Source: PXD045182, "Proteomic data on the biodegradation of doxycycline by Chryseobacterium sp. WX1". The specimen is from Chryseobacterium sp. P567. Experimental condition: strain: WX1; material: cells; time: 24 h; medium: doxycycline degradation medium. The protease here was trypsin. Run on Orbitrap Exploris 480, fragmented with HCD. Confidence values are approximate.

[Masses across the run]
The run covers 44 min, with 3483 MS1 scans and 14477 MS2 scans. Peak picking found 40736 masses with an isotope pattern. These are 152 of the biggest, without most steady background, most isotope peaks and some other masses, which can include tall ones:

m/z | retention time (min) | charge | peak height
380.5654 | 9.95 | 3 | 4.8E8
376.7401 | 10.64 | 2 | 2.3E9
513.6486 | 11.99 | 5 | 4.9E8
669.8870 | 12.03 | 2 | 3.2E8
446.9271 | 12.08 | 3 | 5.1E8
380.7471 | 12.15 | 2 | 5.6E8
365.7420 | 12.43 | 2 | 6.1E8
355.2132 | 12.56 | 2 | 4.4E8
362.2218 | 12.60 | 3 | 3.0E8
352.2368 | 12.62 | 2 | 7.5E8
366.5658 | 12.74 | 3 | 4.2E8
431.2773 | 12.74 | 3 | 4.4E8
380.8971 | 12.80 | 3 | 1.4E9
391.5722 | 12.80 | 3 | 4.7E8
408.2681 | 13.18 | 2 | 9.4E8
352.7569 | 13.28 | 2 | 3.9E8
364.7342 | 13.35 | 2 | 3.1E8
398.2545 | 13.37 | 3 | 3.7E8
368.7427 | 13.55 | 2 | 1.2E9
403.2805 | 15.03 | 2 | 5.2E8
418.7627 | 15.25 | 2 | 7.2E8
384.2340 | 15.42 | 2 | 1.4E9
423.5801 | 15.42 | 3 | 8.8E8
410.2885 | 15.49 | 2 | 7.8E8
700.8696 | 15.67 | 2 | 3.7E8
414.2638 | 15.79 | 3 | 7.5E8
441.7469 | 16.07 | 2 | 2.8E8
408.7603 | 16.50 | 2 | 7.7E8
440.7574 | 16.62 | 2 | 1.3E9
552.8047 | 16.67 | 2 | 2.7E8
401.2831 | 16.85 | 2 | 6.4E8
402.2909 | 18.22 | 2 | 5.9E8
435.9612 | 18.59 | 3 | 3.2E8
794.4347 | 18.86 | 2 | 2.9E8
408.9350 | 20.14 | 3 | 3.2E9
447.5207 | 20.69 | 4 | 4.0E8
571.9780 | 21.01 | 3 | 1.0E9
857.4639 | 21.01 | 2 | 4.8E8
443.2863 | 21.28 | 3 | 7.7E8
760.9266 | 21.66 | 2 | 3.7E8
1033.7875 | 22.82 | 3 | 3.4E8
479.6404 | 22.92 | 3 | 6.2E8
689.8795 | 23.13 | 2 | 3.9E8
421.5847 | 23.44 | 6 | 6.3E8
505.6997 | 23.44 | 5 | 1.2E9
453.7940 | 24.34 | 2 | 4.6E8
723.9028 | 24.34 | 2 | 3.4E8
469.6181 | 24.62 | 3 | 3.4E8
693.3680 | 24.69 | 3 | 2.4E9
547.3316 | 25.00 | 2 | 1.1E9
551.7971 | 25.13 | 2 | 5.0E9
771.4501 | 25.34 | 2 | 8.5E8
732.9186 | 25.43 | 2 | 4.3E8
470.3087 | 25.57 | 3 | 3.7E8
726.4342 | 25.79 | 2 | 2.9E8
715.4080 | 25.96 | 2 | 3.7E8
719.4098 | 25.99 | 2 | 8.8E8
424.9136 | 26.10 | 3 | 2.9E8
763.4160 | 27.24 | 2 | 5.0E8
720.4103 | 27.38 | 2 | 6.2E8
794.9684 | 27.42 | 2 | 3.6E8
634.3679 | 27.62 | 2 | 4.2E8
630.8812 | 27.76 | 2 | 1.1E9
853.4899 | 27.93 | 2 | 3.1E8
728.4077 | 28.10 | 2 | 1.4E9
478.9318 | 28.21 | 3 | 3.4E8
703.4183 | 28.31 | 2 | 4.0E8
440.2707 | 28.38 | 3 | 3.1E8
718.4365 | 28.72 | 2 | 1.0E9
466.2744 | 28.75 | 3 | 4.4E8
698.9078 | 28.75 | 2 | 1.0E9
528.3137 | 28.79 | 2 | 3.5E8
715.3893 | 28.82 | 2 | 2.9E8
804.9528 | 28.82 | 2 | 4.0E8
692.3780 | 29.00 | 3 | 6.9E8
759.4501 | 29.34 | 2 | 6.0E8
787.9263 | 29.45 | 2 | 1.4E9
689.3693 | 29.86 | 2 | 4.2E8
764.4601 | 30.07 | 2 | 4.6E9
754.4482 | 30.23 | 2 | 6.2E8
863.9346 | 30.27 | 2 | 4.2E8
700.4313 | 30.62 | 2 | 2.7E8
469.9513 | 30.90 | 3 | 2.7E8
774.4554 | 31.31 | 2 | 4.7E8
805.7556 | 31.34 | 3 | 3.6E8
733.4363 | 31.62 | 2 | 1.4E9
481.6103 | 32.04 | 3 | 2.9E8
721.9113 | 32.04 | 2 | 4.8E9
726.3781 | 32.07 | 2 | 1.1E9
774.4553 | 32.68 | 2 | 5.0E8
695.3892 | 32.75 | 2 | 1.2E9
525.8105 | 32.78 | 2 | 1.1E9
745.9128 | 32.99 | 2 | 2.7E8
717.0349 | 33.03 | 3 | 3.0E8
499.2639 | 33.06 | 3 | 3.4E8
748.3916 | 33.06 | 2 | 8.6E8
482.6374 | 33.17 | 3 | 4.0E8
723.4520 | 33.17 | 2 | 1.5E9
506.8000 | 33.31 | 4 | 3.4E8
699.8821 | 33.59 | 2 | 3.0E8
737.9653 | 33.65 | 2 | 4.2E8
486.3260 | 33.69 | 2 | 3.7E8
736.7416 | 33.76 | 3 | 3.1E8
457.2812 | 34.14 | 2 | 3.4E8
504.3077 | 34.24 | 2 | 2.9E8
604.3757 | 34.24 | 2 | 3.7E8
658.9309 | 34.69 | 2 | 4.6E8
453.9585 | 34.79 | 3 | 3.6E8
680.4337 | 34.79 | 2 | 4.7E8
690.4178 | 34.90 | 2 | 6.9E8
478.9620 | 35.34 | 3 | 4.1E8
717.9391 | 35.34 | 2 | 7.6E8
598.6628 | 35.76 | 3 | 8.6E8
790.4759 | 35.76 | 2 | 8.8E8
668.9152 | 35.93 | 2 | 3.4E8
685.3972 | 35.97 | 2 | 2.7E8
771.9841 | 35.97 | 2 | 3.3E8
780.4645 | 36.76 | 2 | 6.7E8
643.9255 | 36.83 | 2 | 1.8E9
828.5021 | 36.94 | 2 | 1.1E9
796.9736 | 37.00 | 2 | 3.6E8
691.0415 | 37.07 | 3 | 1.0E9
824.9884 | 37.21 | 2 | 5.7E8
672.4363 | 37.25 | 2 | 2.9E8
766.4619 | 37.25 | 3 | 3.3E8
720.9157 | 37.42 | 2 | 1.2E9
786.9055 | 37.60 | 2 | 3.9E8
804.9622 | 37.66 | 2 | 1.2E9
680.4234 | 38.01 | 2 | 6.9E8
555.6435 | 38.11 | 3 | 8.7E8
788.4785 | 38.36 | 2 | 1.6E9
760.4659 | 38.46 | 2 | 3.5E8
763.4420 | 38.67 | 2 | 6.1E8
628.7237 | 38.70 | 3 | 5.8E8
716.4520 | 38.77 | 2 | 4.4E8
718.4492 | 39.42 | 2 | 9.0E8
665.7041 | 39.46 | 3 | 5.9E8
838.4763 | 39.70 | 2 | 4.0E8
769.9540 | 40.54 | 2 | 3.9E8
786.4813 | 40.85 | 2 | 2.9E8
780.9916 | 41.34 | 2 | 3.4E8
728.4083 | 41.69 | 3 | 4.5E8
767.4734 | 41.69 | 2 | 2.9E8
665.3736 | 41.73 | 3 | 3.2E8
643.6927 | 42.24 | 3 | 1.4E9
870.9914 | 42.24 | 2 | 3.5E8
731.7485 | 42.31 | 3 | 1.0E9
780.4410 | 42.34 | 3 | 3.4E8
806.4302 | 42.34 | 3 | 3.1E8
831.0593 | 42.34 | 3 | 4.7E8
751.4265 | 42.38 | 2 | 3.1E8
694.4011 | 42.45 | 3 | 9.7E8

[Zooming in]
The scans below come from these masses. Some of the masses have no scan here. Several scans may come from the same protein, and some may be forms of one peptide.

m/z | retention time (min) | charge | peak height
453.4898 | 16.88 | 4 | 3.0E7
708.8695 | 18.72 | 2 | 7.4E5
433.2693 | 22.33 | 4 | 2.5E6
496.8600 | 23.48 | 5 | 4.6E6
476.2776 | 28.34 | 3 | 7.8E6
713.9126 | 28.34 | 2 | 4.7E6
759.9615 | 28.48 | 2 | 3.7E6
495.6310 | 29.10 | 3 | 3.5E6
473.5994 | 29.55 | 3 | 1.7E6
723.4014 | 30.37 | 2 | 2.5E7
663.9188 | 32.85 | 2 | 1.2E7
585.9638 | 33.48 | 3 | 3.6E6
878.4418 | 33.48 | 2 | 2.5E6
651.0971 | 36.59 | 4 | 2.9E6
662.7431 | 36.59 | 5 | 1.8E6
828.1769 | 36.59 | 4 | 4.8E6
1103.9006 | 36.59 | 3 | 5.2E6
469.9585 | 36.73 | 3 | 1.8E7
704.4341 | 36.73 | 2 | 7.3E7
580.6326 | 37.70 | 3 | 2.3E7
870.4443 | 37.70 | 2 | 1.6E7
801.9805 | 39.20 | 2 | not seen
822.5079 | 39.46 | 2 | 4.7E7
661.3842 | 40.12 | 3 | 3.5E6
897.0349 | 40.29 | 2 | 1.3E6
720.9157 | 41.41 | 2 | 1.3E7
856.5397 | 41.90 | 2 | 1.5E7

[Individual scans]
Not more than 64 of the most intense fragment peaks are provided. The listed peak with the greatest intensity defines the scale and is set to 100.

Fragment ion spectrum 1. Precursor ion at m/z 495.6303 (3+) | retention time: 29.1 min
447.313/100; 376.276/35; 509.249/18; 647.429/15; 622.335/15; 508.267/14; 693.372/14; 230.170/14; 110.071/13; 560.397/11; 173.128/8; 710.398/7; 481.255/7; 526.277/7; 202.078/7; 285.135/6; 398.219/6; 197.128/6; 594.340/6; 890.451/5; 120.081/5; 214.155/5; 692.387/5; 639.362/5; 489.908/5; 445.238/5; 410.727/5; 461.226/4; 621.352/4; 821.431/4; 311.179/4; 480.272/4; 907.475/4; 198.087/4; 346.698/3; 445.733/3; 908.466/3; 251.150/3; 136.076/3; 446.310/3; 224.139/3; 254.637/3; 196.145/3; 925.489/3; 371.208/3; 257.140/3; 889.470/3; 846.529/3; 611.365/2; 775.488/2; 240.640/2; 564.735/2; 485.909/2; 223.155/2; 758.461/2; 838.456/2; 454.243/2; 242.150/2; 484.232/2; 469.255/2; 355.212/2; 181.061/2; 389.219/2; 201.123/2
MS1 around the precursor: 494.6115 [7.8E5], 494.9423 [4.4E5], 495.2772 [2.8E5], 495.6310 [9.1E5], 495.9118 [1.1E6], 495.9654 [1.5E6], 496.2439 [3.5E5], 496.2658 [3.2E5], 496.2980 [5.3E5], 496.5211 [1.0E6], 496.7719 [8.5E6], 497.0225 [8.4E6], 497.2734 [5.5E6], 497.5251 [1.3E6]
Fragment annotation: y1 +K(tmt) at 376.28; y2 +A at 447.31; y3 +I at 560.40; y4 +S at 647.43; y5 +Q at 775.49; y6 +A at 846.53; b2 +QL at 242.15; b3 +F at 389.22; b4 +H at 526.28; b5 +I at 639.36; b6 +A at 710.40; b7 +Q at 838.46; b8 +S at 925.49; y5-NH3 at 758.46; b2-H2O at 224.14; b3-H2O at 371.21; b4-H2O at 508.27; b4-NH3 at 509.25; b4-H2O++ at 254.64; b5-H2O at 621.35; b5-NH3 at 622.34; b5-H2O++ at 311.18; b6-H2O at 692.39; b6-NH3 at 693.37; b6-H2O++ at 346.70; b7-NH3 at 821.43; b7-H2O++ at 410.73; b8-H2O at 907.48; b8-NH3 at 908.47; b8-H2O++ at 454.24; a2 at 214.16; a5 at 611.37; int SI-CO at 173.13; int SI at 201.12; int HI-CO at 223.16; int HI at 251.15; int FH-CO at 257.14; int FH at 285.14; int LFH at 398.22; int FHIA at 469.26; imm. H at 110.07; imm. F at 120.08; intact tag at 230.17
Best hit: QLFHIAQSIAK(tmt), 99%
Source protein: ATP-dependent Clp protease ATP-binding subunit (EU348_11715, A0A411DN71, Chryseobacterium indologenes)

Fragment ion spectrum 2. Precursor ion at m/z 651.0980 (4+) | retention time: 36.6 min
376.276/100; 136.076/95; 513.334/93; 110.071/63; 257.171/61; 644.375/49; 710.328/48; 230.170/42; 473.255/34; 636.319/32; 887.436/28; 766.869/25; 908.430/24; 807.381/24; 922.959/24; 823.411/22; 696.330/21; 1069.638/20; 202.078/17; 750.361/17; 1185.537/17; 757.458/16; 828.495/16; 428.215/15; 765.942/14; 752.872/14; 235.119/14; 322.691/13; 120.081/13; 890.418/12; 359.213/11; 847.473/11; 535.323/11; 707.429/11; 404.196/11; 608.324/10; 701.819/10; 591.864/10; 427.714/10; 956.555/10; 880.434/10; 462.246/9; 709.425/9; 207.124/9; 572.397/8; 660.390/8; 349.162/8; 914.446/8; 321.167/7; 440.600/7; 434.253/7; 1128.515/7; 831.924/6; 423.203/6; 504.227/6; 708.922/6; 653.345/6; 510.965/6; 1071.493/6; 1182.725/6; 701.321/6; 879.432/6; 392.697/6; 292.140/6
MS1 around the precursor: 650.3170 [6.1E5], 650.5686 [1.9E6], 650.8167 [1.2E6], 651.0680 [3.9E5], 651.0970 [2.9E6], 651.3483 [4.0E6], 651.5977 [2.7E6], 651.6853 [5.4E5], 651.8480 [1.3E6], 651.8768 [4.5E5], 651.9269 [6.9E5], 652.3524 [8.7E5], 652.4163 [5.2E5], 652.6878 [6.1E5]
Fragment annotation: y1 +K(tmt) at 376.28; y2 +H at 513.33; y2++ at 257.17; y3 +M at 644.38; y3++ at 322.69; y4 +L at 757.46; y5 +A at 828.50; y6 +Q at 956.56; y7 +L at 1069.64; y7++ at 535.32; y8 +I at 1182.73; y8++ at 591.86; y9++ +H at 660.39; y9+++ at 440.60; y10++ +P at 708.92; y12++ +GG at 765.94; y12+++ at 510.97; y13++ +Y at 847.47; b1 +(tmt)-E at 359.21; b2 +N at 473.26; b3 +Y at 636.32; b4 +N at 750.36; b5 +G at 807.38; b6 +T at 908.43; b7 +Y at 1071.49; b8 +G at 1128.52; b9 +G at 1185.54; b11++ +PH at 710.33; b12++ +I at 766.87; b13++ +L at 823.41; b14++ +Q at 887.44; b15++ +A at 922.96; b6-H2O at 890.42; b11-H2O++ at 701.32; b11-NH3++ at 701.82; b15-NH3++ at 914.45; a3 at 608.32; a6 at 880.43; int PH-CO at 207.12; int PH at 235.12; int GPH at 292.14; int GGPH at 349.16; imm. H at 110.07; imm. Y at 136.08; intact tag at 230.17; y10++ isotope at 709.43
Best hit: (tmt)-ENYNGTYGGPHILQALMHK(tmt), 99%
Source protein: ATP-dependent Clp protease ATP-binding subunit (EU348_11715, A0A411DN71, Chryseobacterium indologenes)

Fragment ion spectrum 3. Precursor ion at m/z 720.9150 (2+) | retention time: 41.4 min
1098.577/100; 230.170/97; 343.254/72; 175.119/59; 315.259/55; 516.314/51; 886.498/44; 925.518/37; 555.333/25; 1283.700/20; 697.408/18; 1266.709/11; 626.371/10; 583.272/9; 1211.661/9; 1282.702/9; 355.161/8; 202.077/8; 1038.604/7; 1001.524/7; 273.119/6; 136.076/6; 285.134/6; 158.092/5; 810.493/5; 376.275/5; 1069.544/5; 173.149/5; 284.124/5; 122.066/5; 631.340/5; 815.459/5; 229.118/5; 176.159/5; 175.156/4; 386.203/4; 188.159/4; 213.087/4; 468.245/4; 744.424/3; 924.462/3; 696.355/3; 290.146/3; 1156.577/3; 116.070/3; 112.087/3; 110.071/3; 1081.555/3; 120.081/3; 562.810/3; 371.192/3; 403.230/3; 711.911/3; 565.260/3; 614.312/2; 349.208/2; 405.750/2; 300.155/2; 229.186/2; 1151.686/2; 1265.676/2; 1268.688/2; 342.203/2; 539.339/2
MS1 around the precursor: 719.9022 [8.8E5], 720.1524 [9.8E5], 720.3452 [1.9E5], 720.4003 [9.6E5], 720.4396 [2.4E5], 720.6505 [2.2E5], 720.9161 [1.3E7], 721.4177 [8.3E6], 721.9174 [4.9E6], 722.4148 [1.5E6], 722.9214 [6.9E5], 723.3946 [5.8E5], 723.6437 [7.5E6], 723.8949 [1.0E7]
Fragment annotation: y1 +R at 175.12; y2 +D at 290.15; y3 +L at 403.23; y4 +L at 516.31; y5 +D at 631.34; y6 +I at 744.42; y7 +A at 815.46; y8 +A at 886.50; y9 +D at 1001.52; y10 +P at 1098.58; b1 +(tmt)-L at 343.25; b3 +PD at 555.33; b4 +A at 626.37; b5 +A at 697.41; b6 +I at 810.49; b7 +D at 925.52; b8 +L at 1038.60; b9 +L at 1151.69; b10 +D at 1266.71; y1-NH3 at 158.09; y2-NH3 at 273.12; y3-NH3 at 386.20; y5-NH3 at 614.31; y10-NH3 at 1081.56; a1 at 315.26; precursor-H2O++ at 711.91; int PD at 213.09; int ID at 229.12; int PDA at 284.12; int AID at 300.16; int IDL at 342.20; int PDAA at 355.16; int DAAI at 371.19; int PDAAI at 468.25; int PDAAID at 583.27; imm. R-NH3 at 112.09; intact tag at 230.17
Best hit: (tmt)-LPDAAIDLLDR, 99%
Source protein: ATP-dependent Clp protease ATP-binding subunit (EU348_11715, A0A411DN71, Chryseobacterium indologenes)

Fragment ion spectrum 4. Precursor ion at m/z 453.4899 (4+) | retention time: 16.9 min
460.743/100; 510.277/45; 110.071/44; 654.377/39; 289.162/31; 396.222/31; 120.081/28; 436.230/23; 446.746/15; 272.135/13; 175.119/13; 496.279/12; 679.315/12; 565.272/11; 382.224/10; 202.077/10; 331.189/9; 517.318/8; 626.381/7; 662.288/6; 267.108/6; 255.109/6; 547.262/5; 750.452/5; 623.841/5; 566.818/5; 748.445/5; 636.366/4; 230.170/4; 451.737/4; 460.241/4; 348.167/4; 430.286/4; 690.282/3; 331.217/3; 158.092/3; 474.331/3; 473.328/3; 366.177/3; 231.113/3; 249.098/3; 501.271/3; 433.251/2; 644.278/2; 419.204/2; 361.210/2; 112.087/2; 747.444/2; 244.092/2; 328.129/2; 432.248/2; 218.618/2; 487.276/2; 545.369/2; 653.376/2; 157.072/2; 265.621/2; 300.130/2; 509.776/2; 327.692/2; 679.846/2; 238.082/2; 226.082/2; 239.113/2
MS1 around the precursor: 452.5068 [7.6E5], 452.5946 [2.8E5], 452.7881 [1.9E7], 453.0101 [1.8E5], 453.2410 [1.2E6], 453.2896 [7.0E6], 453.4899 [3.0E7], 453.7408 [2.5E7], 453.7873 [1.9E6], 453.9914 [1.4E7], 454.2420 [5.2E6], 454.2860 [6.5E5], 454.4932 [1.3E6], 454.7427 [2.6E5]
Fragment annotation: y1 +R at 175.12; y2 +N at 289.16; y3 +F at 436.23; y3++ at 218.62; y4 +E at 565.27; y5 +N at 679.32; b1 +(tmt)-T at 331.22; b2 +V at 430.29; b3 +S at 517.32; b4 +H at 654.38; b4++ at 327.69; b5++ +H at 396.22; b6++ +E at 460.74; b7++ +V at 510.28; b8++ +I at 566.82; b9++ +N at 623.84; y1-NH3 at 158.09; y2-NH3 at 272.14; y3-NH3 at 419.20; y4-H2O at 547.26; y5-NH3 at 662.29; b4-H2O at 636.37; b6-H2O++ at 451.74; b7-H2O++ at 501.27; b10-NH3++ at 679.85; a4 at 626.38; int NE-H2O at 226.08; int HE-CO at 239.11; int NE at 244.09; int HE-H2O at 249.10; int HE at 267.11; int HEV-H2O at 348.17; int HEV at 366.18; imm. H at 110.07; imm. R-NH3 at 112.09; imm. F at 120.08; intact tag at 230.17
Best hit: (tmt)-TVSHHEVINEFNR, 99%
Source protein: 3-hydroxy-3-methylglutaryl coenzyme A reductase (EU348_06450, A0A411DKI6, Chryseobacterium indologenes)

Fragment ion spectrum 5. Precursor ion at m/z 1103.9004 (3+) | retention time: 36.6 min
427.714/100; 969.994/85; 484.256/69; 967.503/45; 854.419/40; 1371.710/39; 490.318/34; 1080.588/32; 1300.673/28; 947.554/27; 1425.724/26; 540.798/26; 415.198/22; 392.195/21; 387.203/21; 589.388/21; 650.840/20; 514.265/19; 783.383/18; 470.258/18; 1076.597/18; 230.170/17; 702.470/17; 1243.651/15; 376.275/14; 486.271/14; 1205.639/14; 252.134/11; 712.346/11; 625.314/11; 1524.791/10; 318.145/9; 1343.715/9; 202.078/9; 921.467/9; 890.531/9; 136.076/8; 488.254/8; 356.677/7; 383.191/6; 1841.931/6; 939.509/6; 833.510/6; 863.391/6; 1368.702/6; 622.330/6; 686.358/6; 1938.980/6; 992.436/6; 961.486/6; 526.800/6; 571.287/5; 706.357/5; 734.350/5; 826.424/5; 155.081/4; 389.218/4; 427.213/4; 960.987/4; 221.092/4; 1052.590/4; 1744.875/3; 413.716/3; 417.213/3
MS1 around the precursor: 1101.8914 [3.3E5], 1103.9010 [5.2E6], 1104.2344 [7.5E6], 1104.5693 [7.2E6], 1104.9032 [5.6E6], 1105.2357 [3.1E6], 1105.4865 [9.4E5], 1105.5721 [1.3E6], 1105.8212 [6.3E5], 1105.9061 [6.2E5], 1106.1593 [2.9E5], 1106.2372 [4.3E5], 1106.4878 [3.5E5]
Fragment annotation: y1 +K(tmt) at 376.28; y2 +N at 490.32; y3 +V at 589.39; y4 +L at 702.47; y5 +M at 833.51; y6 +G at 890.53; y7 +G at 947.55; y8 +E at 1076.60; y9 +E at 1205.64; y10 +Y at 1368.70; y11 +G at 1425.72; y12 +V at 1524.79; y14 +GY at 1744.88; y15 +P at 1841.93; y15++ at 921.47; y16 +P at 1938.98; y16++ at 969.99; b2 +(tmt)-EE at 488.25; b3 +H at 625.31; b4 +S at 712.35; b4++ at 356.68; b5 +A at 783.38; b5++ at 392.20; b6 +A at 854.42; b6++ at 427.71; b7 +L at 967.50; b7++ at 484.26; b8 +L at 1080.59; b8++ at 540.80; b9 +Y at 1243.65; b9++ at 622.33; b10 +G at 1300.67; b10++ at 650.84; b11 +A at 1371.71; b11++ at 686.36; y16-H2O++ at 960.99; y16-NH3++ at 961.49; b5-H2O++ at 383.19; a6 at 826.42; a7 at 939.51; a8 at 1052.59; a11 at 1343.72; int PG at 155.08; int YG at 221.09; int PPG at 252.13; int PGY at 318.15; int PPGY at 415.20; int PGYV at 417.21; int PPGYV at 514.27; int PPGYVG at 571.29; imm. Y at 136.08; intact tag at 230.17
Best hit: (tmt)-EEHSAALLYGAPPGYVGYEEGGMLVNK(tmt), 99%
Source protein: ATP-dependent Clp protease ATP-binding subunit (EU348_11715, A0A411DN71, Chryseobacterium indologenes)

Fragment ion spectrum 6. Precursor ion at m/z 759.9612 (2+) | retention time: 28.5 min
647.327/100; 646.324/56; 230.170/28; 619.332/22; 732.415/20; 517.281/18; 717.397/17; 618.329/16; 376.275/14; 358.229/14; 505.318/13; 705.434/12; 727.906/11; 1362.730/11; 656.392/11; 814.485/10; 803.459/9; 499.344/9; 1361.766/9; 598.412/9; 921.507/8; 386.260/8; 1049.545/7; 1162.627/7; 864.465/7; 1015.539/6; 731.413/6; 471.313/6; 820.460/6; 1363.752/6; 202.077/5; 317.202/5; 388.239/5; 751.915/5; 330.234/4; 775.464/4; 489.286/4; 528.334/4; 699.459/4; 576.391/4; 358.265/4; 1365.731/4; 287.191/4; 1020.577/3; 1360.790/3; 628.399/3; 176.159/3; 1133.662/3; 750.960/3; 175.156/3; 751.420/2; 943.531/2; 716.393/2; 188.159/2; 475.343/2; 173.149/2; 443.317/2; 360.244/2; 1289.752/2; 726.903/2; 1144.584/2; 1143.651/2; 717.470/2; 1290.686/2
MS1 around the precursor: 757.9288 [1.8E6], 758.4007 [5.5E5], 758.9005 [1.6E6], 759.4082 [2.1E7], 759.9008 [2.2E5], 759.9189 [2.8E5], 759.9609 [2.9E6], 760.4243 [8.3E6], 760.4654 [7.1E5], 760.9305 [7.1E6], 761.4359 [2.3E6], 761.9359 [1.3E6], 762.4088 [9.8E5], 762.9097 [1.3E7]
Fragment annotation: y1 +K(tmt) at 376.28; y2 +V at 475.34; y3 +T at 576.39; y4 +E at 705.43; y5 +N(deam) at 820.46; y6 +T at 921.51; y7 +V at 1020.58; y8 +L at 1133.66; b1 +(tmt)-G at 287.19; b2 +V at 386.26; b3 +L at 499.34; b4 +V at 598.41; b5 +T at 699.46; b6 +N(deam) at 814.49; b7 +E at 943.53; b9 +TV at 1143.65; a2 at 358.27; precursor-H2O++ at 750.96; intact tag at 230.17
Best hit: (tmt)-GVLVTN(deam)ETVK(tmt), 99%
Source protein: ATP-dependent Clp protease ATP-binding subunit (EU348_11715, A0A411DN71, Chryseobacterium indologenes)

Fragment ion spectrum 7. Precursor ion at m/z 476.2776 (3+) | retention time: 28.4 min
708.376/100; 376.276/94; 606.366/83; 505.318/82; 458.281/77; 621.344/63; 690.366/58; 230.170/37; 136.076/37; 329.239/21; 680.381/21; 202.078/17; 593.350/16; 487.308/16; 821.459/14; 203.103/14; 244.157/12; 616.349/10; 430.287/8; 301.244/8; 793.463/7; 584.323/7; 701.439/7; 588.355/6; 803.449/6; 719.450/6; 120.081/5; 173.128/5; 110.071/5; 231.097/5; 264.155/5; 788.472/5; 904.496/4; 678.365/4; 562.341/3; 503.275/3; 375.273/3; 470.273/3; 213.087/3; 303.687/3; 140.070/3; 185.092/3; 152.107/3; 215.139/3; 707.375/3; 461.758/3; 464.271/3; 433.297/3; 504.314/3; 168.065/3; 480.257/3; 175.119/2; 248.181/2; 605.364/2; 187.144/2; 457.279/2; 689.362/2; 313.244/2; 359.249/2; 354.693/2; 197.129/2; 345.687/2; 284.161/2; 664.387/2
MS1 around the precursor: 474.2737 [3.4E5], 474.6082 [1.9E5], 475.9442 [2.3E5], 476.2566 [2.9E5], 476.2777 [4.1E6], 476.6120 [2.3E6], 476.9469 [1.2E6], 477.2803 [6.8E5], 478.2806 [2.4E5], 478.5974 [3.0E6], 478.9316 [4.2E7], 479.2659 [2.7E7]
Fragment annotation: y1 +K(tmt) at 376.28; y2 +E at 505.32; y3 +T at 606.37; y3++ at 303.69; y4 +L at 719.45; b1 +(tmt)-V at 329.24; b2 +E at 458.28; b3 +Y at 621.34; b4 +S at 708.38; b5 +L at 821.46; y1-NH3 at 359.25; y2-H2O at 487.31; y2-H2O++ at 244.16; y3-H2O at 588.36; y4-H2O at 701.44; y5-H2O at 788.47; b4-H2O at 690.37; b5-H2O at 803.45; b6-H2O at 904.50; a1 at 301.24; a2 at 430.29; a3 at 593.35; a4 at 680.38; a5 at 793.46; precursor-H2O+++ at 470.27; int LT-CO at 187.14; int LT-H2O at 197.13; int TE-CO at 203.10; int TE-H2O at 213.09; int LT at 215.14; int TE at 231.10; imm. Y at 136.08; intact tag at 230.17
Best hit: (tmt)-VEYSLTEK(tmt), 99%
Source protein: Transcriptional regulator (EG352_08400, A0A1Z3W2N1, Chryseobacterium indologenes)

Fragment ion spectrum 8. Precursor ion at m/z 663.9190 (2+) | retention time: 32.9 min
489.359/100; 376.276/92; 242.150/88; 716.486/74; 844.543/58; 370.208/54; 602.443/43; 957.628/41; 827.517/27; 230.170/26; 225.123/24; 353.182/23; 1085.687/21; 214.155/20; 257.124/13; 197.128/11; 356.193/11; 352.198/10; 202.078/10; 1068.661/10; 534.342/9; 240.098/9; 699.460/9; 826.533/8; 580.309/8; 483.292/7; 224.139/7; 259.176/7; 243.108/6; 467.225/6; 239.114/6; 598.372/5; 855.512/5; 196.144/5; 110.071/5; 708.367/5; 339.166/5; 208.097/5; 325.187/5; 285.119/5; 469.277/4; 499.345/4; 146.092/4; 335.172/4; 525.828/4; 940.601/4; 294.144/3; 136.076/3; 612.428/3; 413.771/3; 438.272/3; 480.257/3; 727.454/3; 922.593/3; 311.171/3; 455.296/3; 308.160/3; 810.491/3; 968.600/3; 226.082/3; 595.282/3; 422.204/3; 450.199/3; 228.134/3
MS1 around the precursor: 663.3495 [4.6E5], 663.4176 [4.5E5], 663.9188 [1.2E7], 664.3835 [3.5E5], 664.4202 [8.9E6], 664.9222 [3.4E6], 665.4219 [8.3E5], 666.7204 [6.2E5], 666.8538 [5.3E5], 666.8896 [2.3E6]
Fragment annotation: y1 +K(tmt) at 376.28; y2 +L at 489.36; y3 +L at 602.44; y4 +N at 716.49; y5 +Q at 844.54; y6 +L at 957.63; y7 +Q at 1085.69; b2 +LQ at 242.15; b3 +Q at 370.21; b4 +L at 483.29; y4-NH3 at 699.46; y5-NH3 at 827.52; y6-NH3 at 940.60; y7-NH3 at 1068.66; b2-H2O at 224.14; b2-NH3 at 225.12; b3-H2O at 352.20; b3-NH3 at 353.18; b6-NH3 at 708.37; a2 at 214.16; a4 at 455.30; int NL at 228.13; int QN at 243.11; int QQ at 257.12; int LQN at 356.19; int LQNL at 469.28; intact tag at 230.17
Best hit: LQQLQNLLK(tmt), 99%
Source protein: Alpha-2-macroglobulin domain-containing protein (EU348_02905, A0A411DIF3, Chryseobacterium indologenes)

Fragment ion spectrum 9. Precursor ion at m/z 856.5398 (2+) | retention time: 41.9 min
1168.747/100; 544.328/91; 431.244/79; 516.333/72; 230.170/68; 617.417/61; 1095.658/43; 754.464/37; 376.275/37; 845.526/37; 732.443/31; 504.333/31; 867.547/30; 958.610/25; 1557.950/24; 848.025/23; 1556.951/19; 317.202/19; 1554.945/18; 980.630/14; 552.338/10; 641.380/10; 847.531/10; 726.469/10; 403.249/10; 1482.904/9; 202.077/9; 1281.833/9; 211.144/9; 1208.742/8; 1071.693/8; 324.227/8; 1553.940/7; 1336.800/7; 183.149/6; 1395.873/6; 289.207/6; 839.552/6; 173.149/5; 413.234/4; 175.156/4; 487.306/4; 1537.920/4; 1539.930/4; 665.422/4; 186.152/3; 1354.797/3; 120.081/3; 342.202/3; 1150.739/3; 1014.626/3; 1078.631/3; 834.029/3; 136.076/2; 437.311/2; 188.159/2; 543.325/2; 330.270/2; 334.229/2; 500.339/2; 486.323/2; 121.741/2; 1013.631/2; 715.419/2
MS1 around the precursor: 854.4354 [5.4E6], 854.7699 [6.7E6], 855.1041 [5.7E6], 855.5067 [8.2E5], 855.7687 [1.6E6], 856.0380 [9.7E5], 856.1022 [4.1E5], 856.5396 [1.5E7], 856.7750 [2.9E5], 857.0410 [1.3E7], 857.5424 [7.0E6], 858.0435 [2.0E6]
Fragment annotation: y1 +K(tmt) at 376.28; y2 +Q at 504.33; y3 +I at 617.42; y4 +D at 732.44; y5 +L at 845.53; y6 +I at 958.61; y7 +I at 1071.69; y8 +P at 1168.75; y9 +L at 1281.83; y10 +N at 1395.87; b1 +(tmt)-S at 317.20; b2 +N at 431.24; b3 +L at 544.33; b4 +P at 641.38; b5 +I at 754.46; b6 +I at 867.55; b7 +L at 980.63; b8 +D at 1095.66; b9 +I at 1208.74; b10 +Q at 1336.80; y2-H2O at 486.32; y2-NH3 at 487.31; y4-NH3 at 715.42; y8-H2O at 1150.74; b2-H2O at 413.23; b8-NH3 at 1078.63; a1 at 289.21; a2 at 403.25; a3 at 516.33; a5 at 726.47; a6 at 839.55; precursor-H2O++ at 847.53; precursor-NH3++ at 848.03; int LP-CO at 183.15; int LP at 211.14; int LPI at 324.23; int ILD at 342.20; int LPII at 437.31; int PIILD at 552.34; int PIILDI at 665.42; intact tag at 230.17
Best hit: (tmt)-SNLPIILDIQK(tmt), 99%
Source protein: Alpha-2-macroglobulin domain-containing protein (EU348_02905, A0A411DIF3, Chryseobacterium indologenes)

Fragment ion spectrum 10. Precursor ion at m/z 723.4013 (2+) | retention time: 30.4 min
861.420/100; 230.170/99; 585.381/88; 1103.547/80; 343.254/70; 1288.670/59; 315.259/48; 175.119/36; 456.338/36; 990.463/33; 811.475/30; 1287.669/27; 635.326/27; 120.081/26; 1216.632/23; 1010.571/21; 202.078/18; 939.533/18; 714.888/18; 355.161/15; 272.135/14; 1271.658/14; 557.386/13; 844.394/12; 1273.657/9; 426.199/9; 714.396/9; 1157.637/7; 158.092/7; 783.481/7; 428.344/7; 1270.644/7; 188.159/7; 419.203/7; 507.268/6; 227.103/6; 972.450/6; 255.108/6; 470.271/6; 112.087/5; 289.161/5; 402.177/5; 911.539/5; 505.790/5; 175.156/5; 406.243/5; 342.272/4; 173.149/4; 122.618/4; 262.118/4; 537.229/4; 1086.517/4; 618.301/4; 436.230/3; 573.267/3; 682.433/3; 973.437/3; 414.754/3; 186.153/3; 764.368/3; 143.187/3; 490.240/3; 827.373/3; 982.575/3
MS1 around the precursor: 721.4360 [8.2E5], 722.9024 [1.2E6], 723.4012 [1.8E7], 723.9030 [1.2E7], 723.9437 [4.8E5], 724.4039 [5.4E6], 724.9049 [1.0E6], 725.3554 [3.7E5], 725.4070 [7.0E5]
Fragment annotation: y1 +R at 175.12; y2 +N at 289.16; y3 +F at 436.23; y4 +A at 507.27; y5 +Q at 635.33; y6 +E at 764.37; y7 +P at 861.42; y8 +E at 990.46; y9 +I at 1103.55; b1 +(tmt)-I at 343.25; b2 +I at 456.34; b3 +E at 585.38; b4 +P at 682.43; b5 +E at 811.48; b6 +Q at 939.53; b7 +A at 1010.57; b8 +F at 1157.64; y1-NH3 at 158.09; y2-NH3 at 272.14; y3-NH3 at 419.20; y4-NH3 at 490.24; y5-NH3 at 618.30; y7-NH3 at 844.39; y8-H2O at 972.45; y8-NH3 at 973.44; y9-NH3 at 1086.52; a1 at 315.26; a2 at 428.34; a3 at 557.39; a5 at 783.48; a6 at 911.54; a7 at 982.58; precursor-H2O++ at 714.40; precursor-NH3++ at 714.89; int EP at 227.10; int FN at 262.12; int PEQ at 355.16; int PEQA at 426.20; int PEQAF at 573.27; imm. R-NH3 at 112.09; imm. F at 120.08; intact tag at 230.17
Best hit: (tmt)-IIEPEQAFNR, 99%
Source protein: ATP-dependent Clp protease ATP-binding subunit (EU348_11715, A0A411DN71, Chryseobacterium indologenes)

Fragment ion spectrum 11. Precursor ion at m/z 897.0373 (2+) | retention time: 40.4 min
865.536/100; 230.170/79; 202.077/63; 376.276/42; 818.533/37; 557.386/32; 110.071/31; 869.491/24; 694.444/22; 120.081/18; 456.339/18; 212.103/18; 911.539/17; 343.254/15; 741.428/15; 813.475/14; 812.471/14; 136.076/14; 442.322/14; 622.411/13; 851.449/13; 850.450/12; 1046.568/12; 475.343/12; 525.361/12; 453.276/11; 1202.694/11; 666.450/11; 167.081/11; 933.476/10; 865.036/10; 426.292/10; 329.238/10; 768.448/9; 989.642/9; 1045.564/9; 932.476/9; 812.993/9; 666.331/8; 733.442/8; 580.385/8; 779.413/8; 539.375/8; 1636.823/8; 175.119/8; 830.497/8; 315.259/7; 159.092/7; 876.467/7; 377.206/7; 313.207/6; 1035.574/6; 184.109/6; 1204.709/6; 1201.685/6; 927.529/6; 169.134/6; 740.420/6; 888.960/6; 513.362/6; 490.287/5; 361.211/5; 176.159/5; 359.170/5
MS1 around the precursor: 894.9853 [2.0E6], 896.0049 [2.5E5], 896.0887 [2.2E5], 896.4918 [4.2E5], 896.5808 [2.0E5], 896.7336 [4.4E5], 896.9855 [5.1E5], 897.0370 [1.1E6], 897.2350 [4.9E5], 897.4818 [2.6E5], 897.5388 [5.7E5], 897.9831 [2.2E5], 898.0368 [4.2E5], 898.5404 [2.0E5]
Fragment annotation: y1 +K(tmt) at 376.28; y2 +V at 475.34; y3 +F at 622.41; y5 +PV at 818.53; y9 at 1204.71; b1 +(tmt)-M(ox) at 377.21; b2 +L at 490.29; b6 at 876.47; b2-CH4SO at 426.29; b3-CH4SO at 525.36; b5-CH4SO at 741.43; b6-CH4SO at 812.47; b7-CH4SO at 911.54; precursor-CH4SO++ at 865.04; imm. F at 120.08; intact tag at 230.17; b6-CH4SO isotope at 813.48
Best hit: (tmt)-M(ox)LVTDAVPVFVK(tmt), 90%
Source protein: Alpha-2-macroglobulin domain-containing protein (EU348_02905, A0A411DIF3, Chryseobacterium indologenes)

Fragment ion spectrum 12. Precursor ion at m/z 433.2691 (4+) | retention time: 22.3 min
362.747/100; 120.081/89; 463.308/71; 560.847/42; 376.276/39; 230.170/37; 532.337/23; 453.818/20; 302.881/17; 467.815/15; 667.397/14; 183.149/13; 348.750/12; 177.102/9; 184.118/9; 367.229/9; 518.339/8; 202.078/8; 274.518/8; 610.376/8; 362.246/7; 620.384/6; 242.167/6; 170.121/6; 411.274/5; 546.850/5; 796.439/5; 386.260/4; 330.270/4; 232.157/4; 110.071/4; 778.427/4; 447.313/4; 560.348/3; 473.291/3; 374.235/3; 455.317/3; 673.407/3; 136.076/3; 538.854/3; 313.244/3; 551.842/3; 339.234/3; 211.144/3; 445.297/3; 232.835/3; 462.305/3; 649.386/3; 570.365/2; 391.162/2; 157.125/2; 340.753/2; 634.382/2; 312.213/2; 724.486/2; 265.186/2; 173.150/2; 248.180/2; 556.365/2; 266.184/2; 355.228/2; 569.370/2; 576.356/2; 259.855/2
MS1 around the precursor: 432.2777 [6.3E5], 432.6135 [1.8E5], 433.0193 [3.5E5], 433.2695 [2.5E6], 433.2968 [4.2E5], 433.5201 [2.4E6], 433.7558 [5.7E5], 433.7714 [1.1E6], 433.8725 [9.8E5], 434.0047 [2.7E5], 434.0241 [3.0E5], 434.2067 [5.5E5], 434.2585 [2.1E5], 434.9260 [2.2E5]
Fragment annotation: y1 +K(tmt) at 376.28; y2 +S at 463.31; y2++ at 232.16; y3 +F at 610.38; y4 +G at 667.40; y5 +E at 796.44; b1 +(tmt)-H at 367.23; b1++ at 184.12; b2 +K(tmt) at 724.49; b2++ at 362.75; b2+++ at 242.17; b3++ +P at 411.27; b3+++ at 274.52; b4++ +I at 467.82; b4+++ at 312.21; b5++ +E at 532.34; b5+++ at 355.23; b6++ +G at 560.85; b6+++ at 374.24; b7++ +F at 634.38; y2-H2O at 445.30; y4-H2O at 649.39; y5-H2O at 778.43; b6-H2O++ at 551.84; a1 at 339.23; int PI-CO at 183.15; int PI at 211.14; int K(tmt)P at 455.32; imm. H at 110.07; imm. F at 120.08; intact tag at 230.17
Best hit: (tmt)-HK(tmt)PIEGFSK(tmt), 99%
Source protein: 3-hydroxy-3-methylglutaryl coenzyme A reductase (EU348_06450, A0A411DKI6, Chryseobacterium indologenes)

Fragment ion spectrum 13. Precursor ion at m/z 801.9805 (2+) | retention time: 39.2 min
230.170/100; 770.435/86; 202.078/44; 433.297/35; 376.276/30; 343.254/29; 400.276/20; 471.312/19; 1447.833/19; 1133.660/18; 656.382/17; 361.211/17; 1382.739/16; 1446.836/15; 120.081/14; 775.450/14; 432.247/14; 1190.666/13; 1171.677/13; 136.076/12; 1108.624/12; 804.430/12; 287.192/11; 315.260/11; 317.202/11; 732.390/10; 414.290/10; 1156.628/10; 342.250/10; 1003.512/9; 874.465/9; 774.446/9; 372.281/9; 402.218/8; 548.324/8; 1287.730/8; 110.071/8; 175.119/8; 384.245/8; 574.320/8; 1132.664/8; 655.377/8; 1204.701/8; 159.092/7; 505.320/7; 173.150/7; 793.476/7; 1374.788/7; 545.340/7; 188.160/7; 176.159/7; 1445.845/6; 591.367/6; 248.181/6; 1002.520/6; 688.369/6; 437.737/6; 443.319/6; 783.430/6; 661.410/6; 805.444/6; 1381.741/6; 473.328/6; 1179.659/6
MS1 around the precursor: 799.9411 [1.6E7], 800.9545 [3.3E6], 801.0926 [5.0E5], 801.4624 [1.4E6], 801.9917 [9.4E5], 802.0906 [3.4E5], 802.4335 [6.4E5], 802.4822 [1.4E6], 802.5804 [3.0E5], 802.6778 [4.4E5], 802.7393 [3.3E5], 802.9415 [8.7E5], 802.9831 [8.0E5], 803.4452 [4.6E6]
Fragment annotation: y1 +K(tmt) at 376.28; y2 +G at 433.30; y3 +D at 548.32; y4 +I at 661.41; y8 at 1132.66; b1 +(tmt)-G at 287.19; b2 +I at 400.28; b3 +A at 471.31; a2 at 372.28; a3 at 443.32; precursor-NH3++ at 793.48; imm. F at 120.08; intact tag at 230.17
Best hit: (tmt)-GIAPNFLIDGK(tmt), 99%
Source protein: 3-hydroxy-3-methylglutaryl coenzyme A reductase (EU348_06450, A0A411DKI6, Chryseobacterium indologenes)

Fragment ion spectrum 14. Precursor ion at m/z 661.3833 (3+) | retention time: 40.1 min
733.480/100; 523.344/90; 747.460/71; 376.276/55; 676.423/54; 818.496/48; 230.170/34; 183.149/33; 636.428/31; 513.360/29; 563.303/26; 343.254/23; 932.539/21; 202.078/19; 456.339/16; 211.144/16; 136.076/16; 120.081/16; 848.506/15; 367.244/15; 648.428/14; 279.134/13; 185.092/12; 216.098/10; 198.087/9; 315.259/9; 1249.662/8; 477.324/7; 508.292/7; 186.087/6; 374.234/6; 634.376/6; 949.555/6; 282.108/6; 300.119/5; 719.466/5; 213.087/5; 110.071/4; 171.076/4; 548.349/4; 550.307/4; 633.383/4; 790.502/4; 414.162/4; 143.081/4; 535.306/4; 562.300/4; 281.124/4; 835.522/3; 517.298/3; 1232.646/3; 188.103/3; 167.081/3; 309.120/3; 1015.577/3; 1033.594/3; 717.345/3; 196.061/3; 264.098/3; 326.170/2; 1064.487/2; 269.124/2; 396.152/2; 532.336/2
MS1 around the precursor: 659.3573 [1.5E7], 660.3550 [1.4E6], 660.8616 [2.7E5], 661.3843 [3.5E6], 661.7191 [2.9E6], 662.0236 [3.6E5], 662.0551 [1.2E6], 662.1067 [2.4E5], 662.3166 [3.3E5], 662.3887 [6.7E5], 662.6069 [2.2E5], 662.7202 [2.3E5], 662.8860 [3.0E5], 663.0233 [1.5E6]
Fragment annotation: y1 +K(tmt) at 376.28; y2 +F at 523.34; y3 +L at 636.43; y4 +P at 733.48; y4++ at 367.24; y5 +D at 848.51; y6 +T at 949.56; b1 +(tmt)-I at 343.25; b2 +I at 456.34; b3 +G at 513.36; b4 +Y at 676.42; b5 +A at 747.46; b6 +A at 818.50; b7 +N at 932.54; b8 +T at 1033.59; b10 +TD at 1249.66; b8-H2O at 1015.58; b10-NH3 at 1232.65; a1 at 315.26; a4 at 648.43; a5 at 719.47; a6 at 790.50; int AA at 143.08; int PL-CO at 183.15; int DP-CO at 185.09; int AN at 186.09; int NT-CO at 188.10; int NT-H2O at 198.09; int PL at 211.14; int DP at 213.09; int NT at 216.10; int DPL at 326.17; imm. F at 120.08; imm. Y at 136.08; intact tag at 230.17
Best hit: (tmt)-IIGYAANTTDPLFK(tmt), 99%
Source protein: Uncharacterized protein (EU348_16545, A0A411DQR7, Chryseobacterium indologenes)

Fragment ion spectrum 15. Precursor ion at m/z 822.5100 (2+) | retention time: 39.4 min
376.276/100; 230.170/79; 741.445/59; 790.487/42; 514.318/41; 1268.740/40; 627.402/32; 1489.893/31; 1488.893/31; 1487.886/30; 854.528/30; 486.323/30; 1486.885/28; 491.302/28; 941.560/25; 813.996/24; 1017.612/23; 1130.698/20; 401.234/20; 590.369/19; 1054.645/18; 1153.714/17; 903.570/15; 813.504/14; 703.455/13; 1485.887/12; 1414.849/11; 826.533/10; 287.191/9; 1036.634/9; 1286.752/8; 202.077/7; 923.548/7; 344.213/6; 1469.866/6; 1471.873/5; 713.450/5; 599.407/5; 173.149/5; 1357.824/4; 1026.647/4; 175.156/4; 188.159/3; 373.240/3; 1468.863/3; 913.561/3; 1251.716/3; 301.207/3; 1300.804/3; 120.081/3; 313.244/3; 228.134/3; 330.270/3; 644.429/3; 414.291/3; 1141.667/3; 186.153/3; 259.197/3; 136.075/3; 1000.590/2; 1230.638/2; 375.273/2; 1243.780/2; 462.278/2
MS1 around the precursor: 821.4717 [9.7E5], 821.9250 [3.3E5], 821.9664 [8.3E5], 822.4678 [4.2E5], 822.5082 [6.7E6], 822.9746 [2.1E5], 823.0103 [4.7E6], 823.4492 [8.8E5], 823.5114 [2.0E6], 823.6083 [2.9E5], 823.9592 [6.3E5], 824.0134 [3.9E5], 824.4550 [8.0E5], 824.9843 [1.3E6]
Fragment annotation: y1 +K(tmt) at 376.28; y2 +D at 491.30; y3 +V at 590.37; y4 +L at 703.46; y5 +S at 790.49; y6 +I at 903.57; y7 +N at 1017.61; y8 +L at 1130.70; y9 +I at 1243.78; y10 +G at 1300.80; y11 +G at 1357.82; b1 +(tmt)-G at 287.19; b2 +G at 344.21; b3 +G at 401.23; b4 +I at 514.32; b5 +L at 627.40; b6 +N at 741.45; b7 +I at 854.53; b8 +S at 941.56; b9 +L at 1054.65; b10 +V at 1153.71; b11 +D at 1268.74; y7-NH3 at 1000.59; b8-H2O at 923.55; b9-H2O at 1036.63; b11-NH3 at 1251.72; a1 at 259.20; a3 at 373.24; a4 at 486.32; a5 at 599.41; a6 at 713.45; a7 at 826.53; a8 at 913.56; a9 at 1026.65; precursor-H2O++ at 813.50; precursor-NH3++ at 814.00; int LN at 228.13; intact tag at 230.17
Best hit: (tmt)-GGGILNISLVDK(tmt), 99%
Source protein: 3-hydroxy-3-methylglutaryl coenzyme A reductase (EU348_06450, A0A411DKI6, Chryseobacterium indologenes)

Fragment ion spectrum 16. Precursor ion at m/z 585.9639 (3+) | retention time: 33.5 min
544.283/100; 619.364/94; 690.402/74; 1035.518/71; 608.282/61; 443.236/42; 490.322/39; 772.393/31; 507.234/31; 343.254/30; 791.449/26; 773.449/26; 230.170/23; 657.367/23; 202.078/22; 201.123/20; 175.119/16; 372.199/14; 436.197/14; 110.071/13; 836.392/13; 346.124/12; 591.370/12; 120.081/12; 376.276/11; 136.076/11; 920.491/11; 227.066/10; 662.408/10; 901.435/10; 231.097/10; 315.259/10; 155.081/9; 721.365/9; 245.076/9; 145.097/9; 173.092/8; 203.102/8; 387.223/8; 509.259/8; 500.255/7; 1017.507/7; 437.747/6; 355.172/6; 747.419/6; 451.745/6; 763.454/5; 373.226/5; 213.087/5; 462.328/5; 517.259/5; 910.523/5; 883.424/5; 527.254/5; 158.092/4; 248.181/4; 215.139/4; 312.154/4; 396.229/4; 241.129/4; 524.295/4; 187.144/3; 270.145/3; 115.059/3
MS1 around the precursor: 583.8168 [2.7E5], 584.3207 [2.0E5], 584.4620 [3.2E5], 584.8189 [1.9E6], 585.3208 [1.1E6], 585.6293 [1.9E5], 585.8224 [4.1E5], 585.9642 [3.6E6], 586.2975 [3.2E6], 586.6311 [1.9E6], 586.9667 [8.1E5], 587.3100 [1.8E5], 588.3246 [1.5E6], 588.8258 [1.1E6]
Fragment annotation: y1 +R at 175.12; y3 +NM(ox) at 436.20; y4 +A at 507.23; y5 +T at 608.28; y6 +I at 721.37; y7 +D at 836.39; b1 +(tmt)-L at 343.25; b2 +F at 490.32; b3 +E at 619.36; b4 +A at 690.40; b5 +T at 791.45; b6 +E at 920.49; b7 +D at 1035.52; y1-NH3 at 158.09; y3-CH4SO at 372.20; y4-CH4SO at 443.24; y5-CH4SO at 544.28; y6-CH4SO at 657.37; y7-CH4SO at 772.39; y8-CH4SO at 901.44; b7-H2O at 1017.51; a1 at 315.26; a2 at 462.33; a3 at 591.37; a4 at 662.41; a5 at 763.45; int AT-CO at 145.10; int AT-H2O at 155.08; int AT at 173.09; int IT-CO at 187.14; int TE-CO at 203.10; int TE-H2O at 213.09; int IT at 215.14; int ED-H2O at 227.07; int TE at 231.10; int ED at 245.08; int TED at 346.12; imm. F at 120.08; intact tag at 230.17
Best hit: (tmt)-LFEATEDITANM(ox)R, 99%
Source protein: 3-hydroxy-3-methylglutaryl coenzyme A reductase (EU348_06450, A0A411DKI6, Chryseobacterium indologenes)

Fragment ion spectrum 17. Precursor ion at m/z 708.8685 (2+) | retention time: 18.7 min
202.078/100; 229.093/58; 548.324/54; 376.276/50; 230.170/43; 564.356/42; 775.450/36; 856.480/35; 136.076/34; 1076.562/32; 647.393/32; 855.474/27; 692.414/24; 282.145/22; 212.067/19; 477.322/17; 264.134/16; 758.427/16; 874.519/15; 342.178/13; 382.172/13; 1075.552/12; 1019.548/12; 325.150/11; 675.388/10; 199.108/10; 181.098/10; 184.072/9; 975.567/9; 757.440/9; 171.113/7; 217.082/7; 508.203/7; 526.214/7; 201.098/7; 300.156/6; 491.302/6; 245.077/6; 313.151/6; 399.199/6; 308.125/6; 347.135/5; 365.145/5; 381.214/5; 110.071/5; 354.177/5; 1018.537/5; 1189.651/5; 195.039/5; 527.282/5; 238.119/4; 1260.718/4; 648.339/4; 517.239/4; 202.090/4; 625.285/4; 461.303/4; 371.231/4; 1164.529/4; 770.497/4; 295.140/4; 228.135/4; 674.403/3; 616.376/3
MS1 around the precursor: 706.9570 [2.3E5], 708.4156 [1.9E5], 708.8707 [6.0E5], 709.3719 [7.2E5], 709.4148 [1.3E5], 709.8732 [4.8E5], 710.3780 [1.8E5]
Fragment annotation: y1 +K(tmt) at 376.28; y2 +T at 477.32; y3 +S at 564.36; y4 +Q at 692.41; y5 +Y at 855.47; y6 +Y at 1018.54; b2 +NN at 229.09; b3 +L at 342.18; b4 +G at 399.20; y4-H2O at 674.40; y4-NH3 at 675.39; b2-NH3 at 212.07; b3-NH3 at 325.15; b4-NH3 at 382.17; a2 at 201.10; imm. Y at 136.08; intact tag at 230.17
Best hit: NNLGYYQSTK(tmt), 99%
Source protein: Alpha-2-macroglobulin domain-containing protein (EU348_02905, A0A411DIF3, Chryseobacterium indologenes)

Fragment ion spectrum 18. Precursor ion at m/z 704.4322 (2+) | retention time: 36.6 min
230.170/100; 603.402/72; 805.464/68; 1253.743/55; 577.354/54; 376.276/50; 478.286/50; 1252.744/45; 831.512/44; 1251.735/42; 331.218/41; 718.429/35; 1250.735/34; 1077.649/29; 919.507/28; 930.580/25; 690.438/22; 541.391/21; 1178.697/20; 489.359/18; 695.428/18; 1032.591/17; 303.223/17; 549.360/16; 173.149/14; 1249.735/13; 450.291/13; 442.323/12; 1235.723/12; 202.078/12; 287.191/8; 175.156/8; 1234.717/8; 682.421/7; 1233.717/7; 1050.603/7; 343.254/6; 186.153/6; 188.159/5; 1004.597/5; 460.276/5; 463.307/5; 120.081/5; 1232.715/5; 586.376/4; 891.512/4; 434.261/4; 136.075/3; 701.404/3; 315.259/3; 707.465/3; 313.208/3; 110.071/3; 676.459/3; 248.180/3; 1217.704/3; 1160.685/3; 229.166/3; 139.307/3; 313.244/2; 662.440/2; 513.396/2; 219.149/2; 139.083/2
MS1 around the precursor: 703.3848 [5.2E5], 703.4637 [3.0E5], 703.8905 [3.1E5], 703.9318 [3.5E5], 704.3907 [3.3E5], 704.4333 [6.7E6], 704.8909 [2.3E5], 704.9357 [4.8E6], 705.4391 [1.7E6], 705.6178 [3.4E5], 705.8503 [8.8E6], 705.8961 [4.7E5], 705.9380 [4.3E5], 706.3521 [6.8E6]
Fragment annotation: y1 +K(tmt) at 376.28; y2 +L at 489.36; y3 +N at 603.40; y4 +D at 718.43; y5 +L at 831.51; y6 +V at 930.58; y7 +F at 1077.65; b1 +(tmt)-T at 331.22; b2 +F at 478.29; b3 +V at 577.35; b4 +L at 690.44; b5 +D at 805.46; b6 +N at 919.51; b7 +L at 1032.59; y3-NH3 at 586.38; y4-NH3 at 701.40; b2-H2O at 460.28; a1 at 303.22; a2 at 450.29; a3 at 549.36; a4 at 662.44; a6 at 891.51; a7 at 1004.60; precursor-H2O++ at 695.43; imm. F at 120.08; intact tag at 230.17
Best hit: (tmt)-TFVLDNLK(tmt), 99%
Source protein: Alpha-2-macroglobulin domain-containing protein (EU348_02905, A0A411DIF3, Chryseobacterium indologenes)

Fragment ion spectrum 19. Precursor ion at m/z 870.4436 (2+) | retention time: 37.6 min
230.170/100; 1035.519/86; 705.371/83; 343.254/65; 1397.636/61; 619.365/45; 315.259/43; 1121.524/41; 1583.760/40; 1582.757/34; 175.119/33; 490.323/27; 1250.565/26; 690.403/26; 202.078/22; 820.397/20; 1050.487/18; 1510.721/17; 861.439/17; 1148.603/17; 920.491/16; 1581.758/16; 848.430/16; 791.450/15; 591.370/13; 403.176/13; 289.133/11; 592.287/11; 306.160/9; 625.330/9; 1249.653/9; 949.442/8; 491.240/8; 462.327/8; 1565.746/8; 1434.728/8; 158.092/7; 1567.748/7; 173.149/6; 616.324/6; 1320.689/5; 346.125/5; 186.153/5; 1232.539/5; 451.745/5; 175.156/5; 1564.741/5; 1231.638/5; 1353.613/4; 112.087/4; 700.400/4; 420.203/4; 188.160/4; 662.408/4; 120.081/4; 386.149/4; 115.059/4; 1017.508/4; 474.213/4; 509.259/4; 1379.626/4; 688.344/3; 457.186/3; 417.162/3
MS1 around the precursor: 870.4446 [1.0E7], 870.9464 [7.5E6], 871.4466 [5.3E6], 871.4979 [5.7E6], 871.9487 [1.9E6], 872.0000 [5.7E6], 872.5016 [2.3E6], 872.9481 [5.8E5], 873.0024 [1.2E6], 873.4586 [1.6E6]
Relative to scan 16, this peptide measures about 16.00 Da lighter. Recurring here: scan 16's b1, b2, b3, b4, b5, b6, b7 and y1. Moved by the same mass: that scan's y3 to 420.20, y4 to 491.24, y5 to 592.29, y6 to 705.37, y7 to 820.40.
Fragment annotation: y1 +R at 175.12; y2 +M at 306.16; y3 +N at 420.20; y4 +A at 491.24; y5 +T at 592.29; y6 +I at 705.37; y7 +D at 820.40; y8 +E at 949.44; y9 +T at 1050.49; y10 +A at 1121.52; y11 +E at 1250.57; y12 +F at 1397.64; b1 +(tmt)-L at 343.25; b2 +F at 490.32; b3 +E at 619.37; b4 +A at 690.40; b5 +T at 791.45; b6 +E at 920.49; b7 +D at 1035.52; b8 +I at 1148.60; b9 +T at 1249.65; b10 +A at 1320.69; b11 +N at 1434.73; y1-NH3 at 158.09; y2-NH3 at 289.13; y3-NH3 at 403.18; y4-NH3 at 474.21; y6-NH3 at 688.34; y12-H2O at 1379.63; b7-H2O at 1017.51; b9-H2O at 1231.64; a1 at 315.26; a2 at 462.33; a3 at 591.37; a4 at 662.41; precursor-H2O++ at 861.44; int TED at 346.13; int ATED at 417.16; imm. R-NH3 at 112.09; imm. F at 120.08; intact tag at 230.17
Best hit: (tmt)-LFEATEDITANMR, 99%
Source protein: 3-hydroxy-3-methylglutaryl coenzyme A reductase (EU348_06450, A0A411DKI6, Chryseobacterium indologenes)

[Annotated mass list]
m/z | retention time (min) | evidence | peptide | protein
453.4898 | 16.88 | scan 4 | (tmt)-TVSHHEVINEFNR | 3-hydroxy-3-methylglutaryl coenzyme A reductase (A0A411DKI6)
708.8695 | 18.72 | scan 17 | NNLGYYQSTK(tmt) | Alpha-2-macroglobulin domain-containing protein (A0A411DIF3)
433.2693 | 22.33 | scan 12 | (tmt)-HK(tmt)PIEGFSK(tmt) | 3-hydroxy-3-methylglutaryl coenzyme A reductase (A0A411DKI6)
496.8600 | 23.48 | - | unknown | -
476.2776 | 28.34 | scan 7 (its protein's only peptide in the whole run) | (tmt)-VEYSLTEK(tmt) | Transcriptional regulator (A0A1Z3W2N1) (rests on one peptide)
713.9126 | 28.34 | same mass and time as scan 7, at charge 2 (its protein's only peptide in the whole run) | (tmt)-VEYSLTEK(tmt) | Transcriptional regulator (A0A1Z3W2N1) (rests on one peptide)
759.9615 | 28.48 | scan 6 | (tmt)-GVLVTN(deam)ETVK(tmt) | ATP-dependent Clp protease ATP-binding subunit (A0A411DN71)
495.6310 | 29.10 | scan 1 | QLFHIAQSIAK(tmt) | ATP-dependent Clp protease ATP-binding subunit (A0A411DN71)
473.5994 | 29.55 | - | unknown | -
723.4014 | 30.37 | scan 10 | (tmt)-IIEPEQAFNR | ATP-dependent Clp protease ATP-binding subunit (A0A411DN71)
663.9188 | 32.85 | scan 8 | LQQLQNLLK(tmt) | Alpha-2-macroglobulin domain-containing protein (A0A411DIF3)
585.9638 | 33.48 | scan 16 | (tmt)-LFEATEDITANM(ox)R | 3-hydroxy-3-methylglutaryl coenzyme A reductase (A0A411DKI6)
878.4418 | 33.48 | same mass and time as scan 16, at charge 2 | (tmt)-LFEATEDITANM(ox)R | 3-hydroxy-3-methylglutaryl coenzyme A reductase (A0A411DKI6)
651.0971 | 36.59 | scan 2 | (tmt)-ENYNGTYGGPHILQALMHK(tmt) | ATP-dependent Clp protease ATP-binding subunit (A0A411DN71)
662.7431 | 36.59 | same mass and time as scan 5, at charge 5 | (tmt)-EEHSAALLYGAPPGYVGYEEGGMLVNK(tmt) | ATP-dependent Clp protease ATP-binding subunit (A0A411DN71)
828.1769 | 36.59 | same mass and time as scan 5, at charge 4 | (tmt)-EEHSAALLYGAPPGYVGYEEGGMLVNK(tmt) | ATP-dependent Clp protease ATP-binding subunit (A0A411DN71)
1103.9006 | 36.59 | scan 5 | (tmt)-EEHSAALLYGAPPGYVGYEEGGMLVNK(tmt) | ATP-dependent Clp protease ATP-binding subunit (A0A411DN71)
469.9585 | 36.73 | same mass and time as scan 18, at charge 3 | (tmt)-TFVLDNLK(tmt) | Alpha-2-macroglobulin domain-containing protein (A0A411DIF3)
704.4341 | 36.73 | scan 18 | (tmt)-TFVLDNLK(tmt) | Alpha-2-macroglobulin domain-containing protein (A0A411DIF3)
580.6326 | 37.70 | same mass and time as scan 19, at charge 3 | (tmt)-LFEATEDITANMR | 3-hydroxy-3-methylglutaryl coenzyme A reductase (A0A411DKI6)
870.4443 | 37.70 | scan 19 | (tmt)-LFEATEDITANMR | 3-hydroxy-3-methylglutaryl coenzyme A reductase (A0A411DKI6)
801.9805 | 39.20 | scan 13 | (tmt)-GIAPNFLIDGK(tmt) | 3-hydroxy-3-methylglutaryl coenzyme A reductase (A0A411DKI6)
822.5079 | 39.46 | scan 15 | (tmt)-GGGILNISLVDK(tmt) | 3-hydroxy-3-methylglutaryl coenzyme A reductase (A0A411DKI6)
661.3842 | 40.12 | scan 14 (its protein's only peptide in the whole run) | (tmt)-IIGYAANTTDPLFK(tmt) | Uncharacterized protein (A0A411DQR7) (rests on one peptide)
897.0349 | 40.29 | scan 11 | (tmt)-M(ox)LVTDAVPVFVK(tmt) | Alpha-2-macroglobulin domain-containing protein (A0A411DIF3)
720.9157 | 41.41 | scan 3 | (tmt)-LPDAAIDLLDR | ATP-dependent Clp protease ATP-binding subunit (A0A411DN71)
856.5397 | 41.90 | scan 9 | (tmt)-SNLPIILDIQK(tmt) | Alpha-2-macroglobulin domain-containing protein (A0A411DIF3)

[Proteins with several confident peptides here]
- Scans 1, 2, 3, 5, 6 and 10: 6 peptides of ATP-dependent Clp protease ATP-binding subunit (EU348_11715, A0A411DN71, Chryseobacterium indologenes). These scans cover residues 2-41, 331-340, 395-405 and 610-636 of its 832 residues.
- Scans 4, 12, 13, 15, 16 and 19: 5 peptides of 3-hydroxy-3-methylglutaryl coenzyme A reductase (EU348_06450, A0A411DKI6, Chryseobacterium indologenes). These scans cover residues 3-11, 66-76, 142-154, 157-168 and 426-438 of its 442 residues.
- Scans 8, 9, 11, 17 and 18: 5 peptides of Alpha-2-macroglobulin domain-containing protein (EU348_02905, A0A411DIF3, Chryseobacterium indologenes). These scans cover residues 44-54, 260-268, 1379-1390, 1396-1403 and 1910-1919 of its 1977 residues.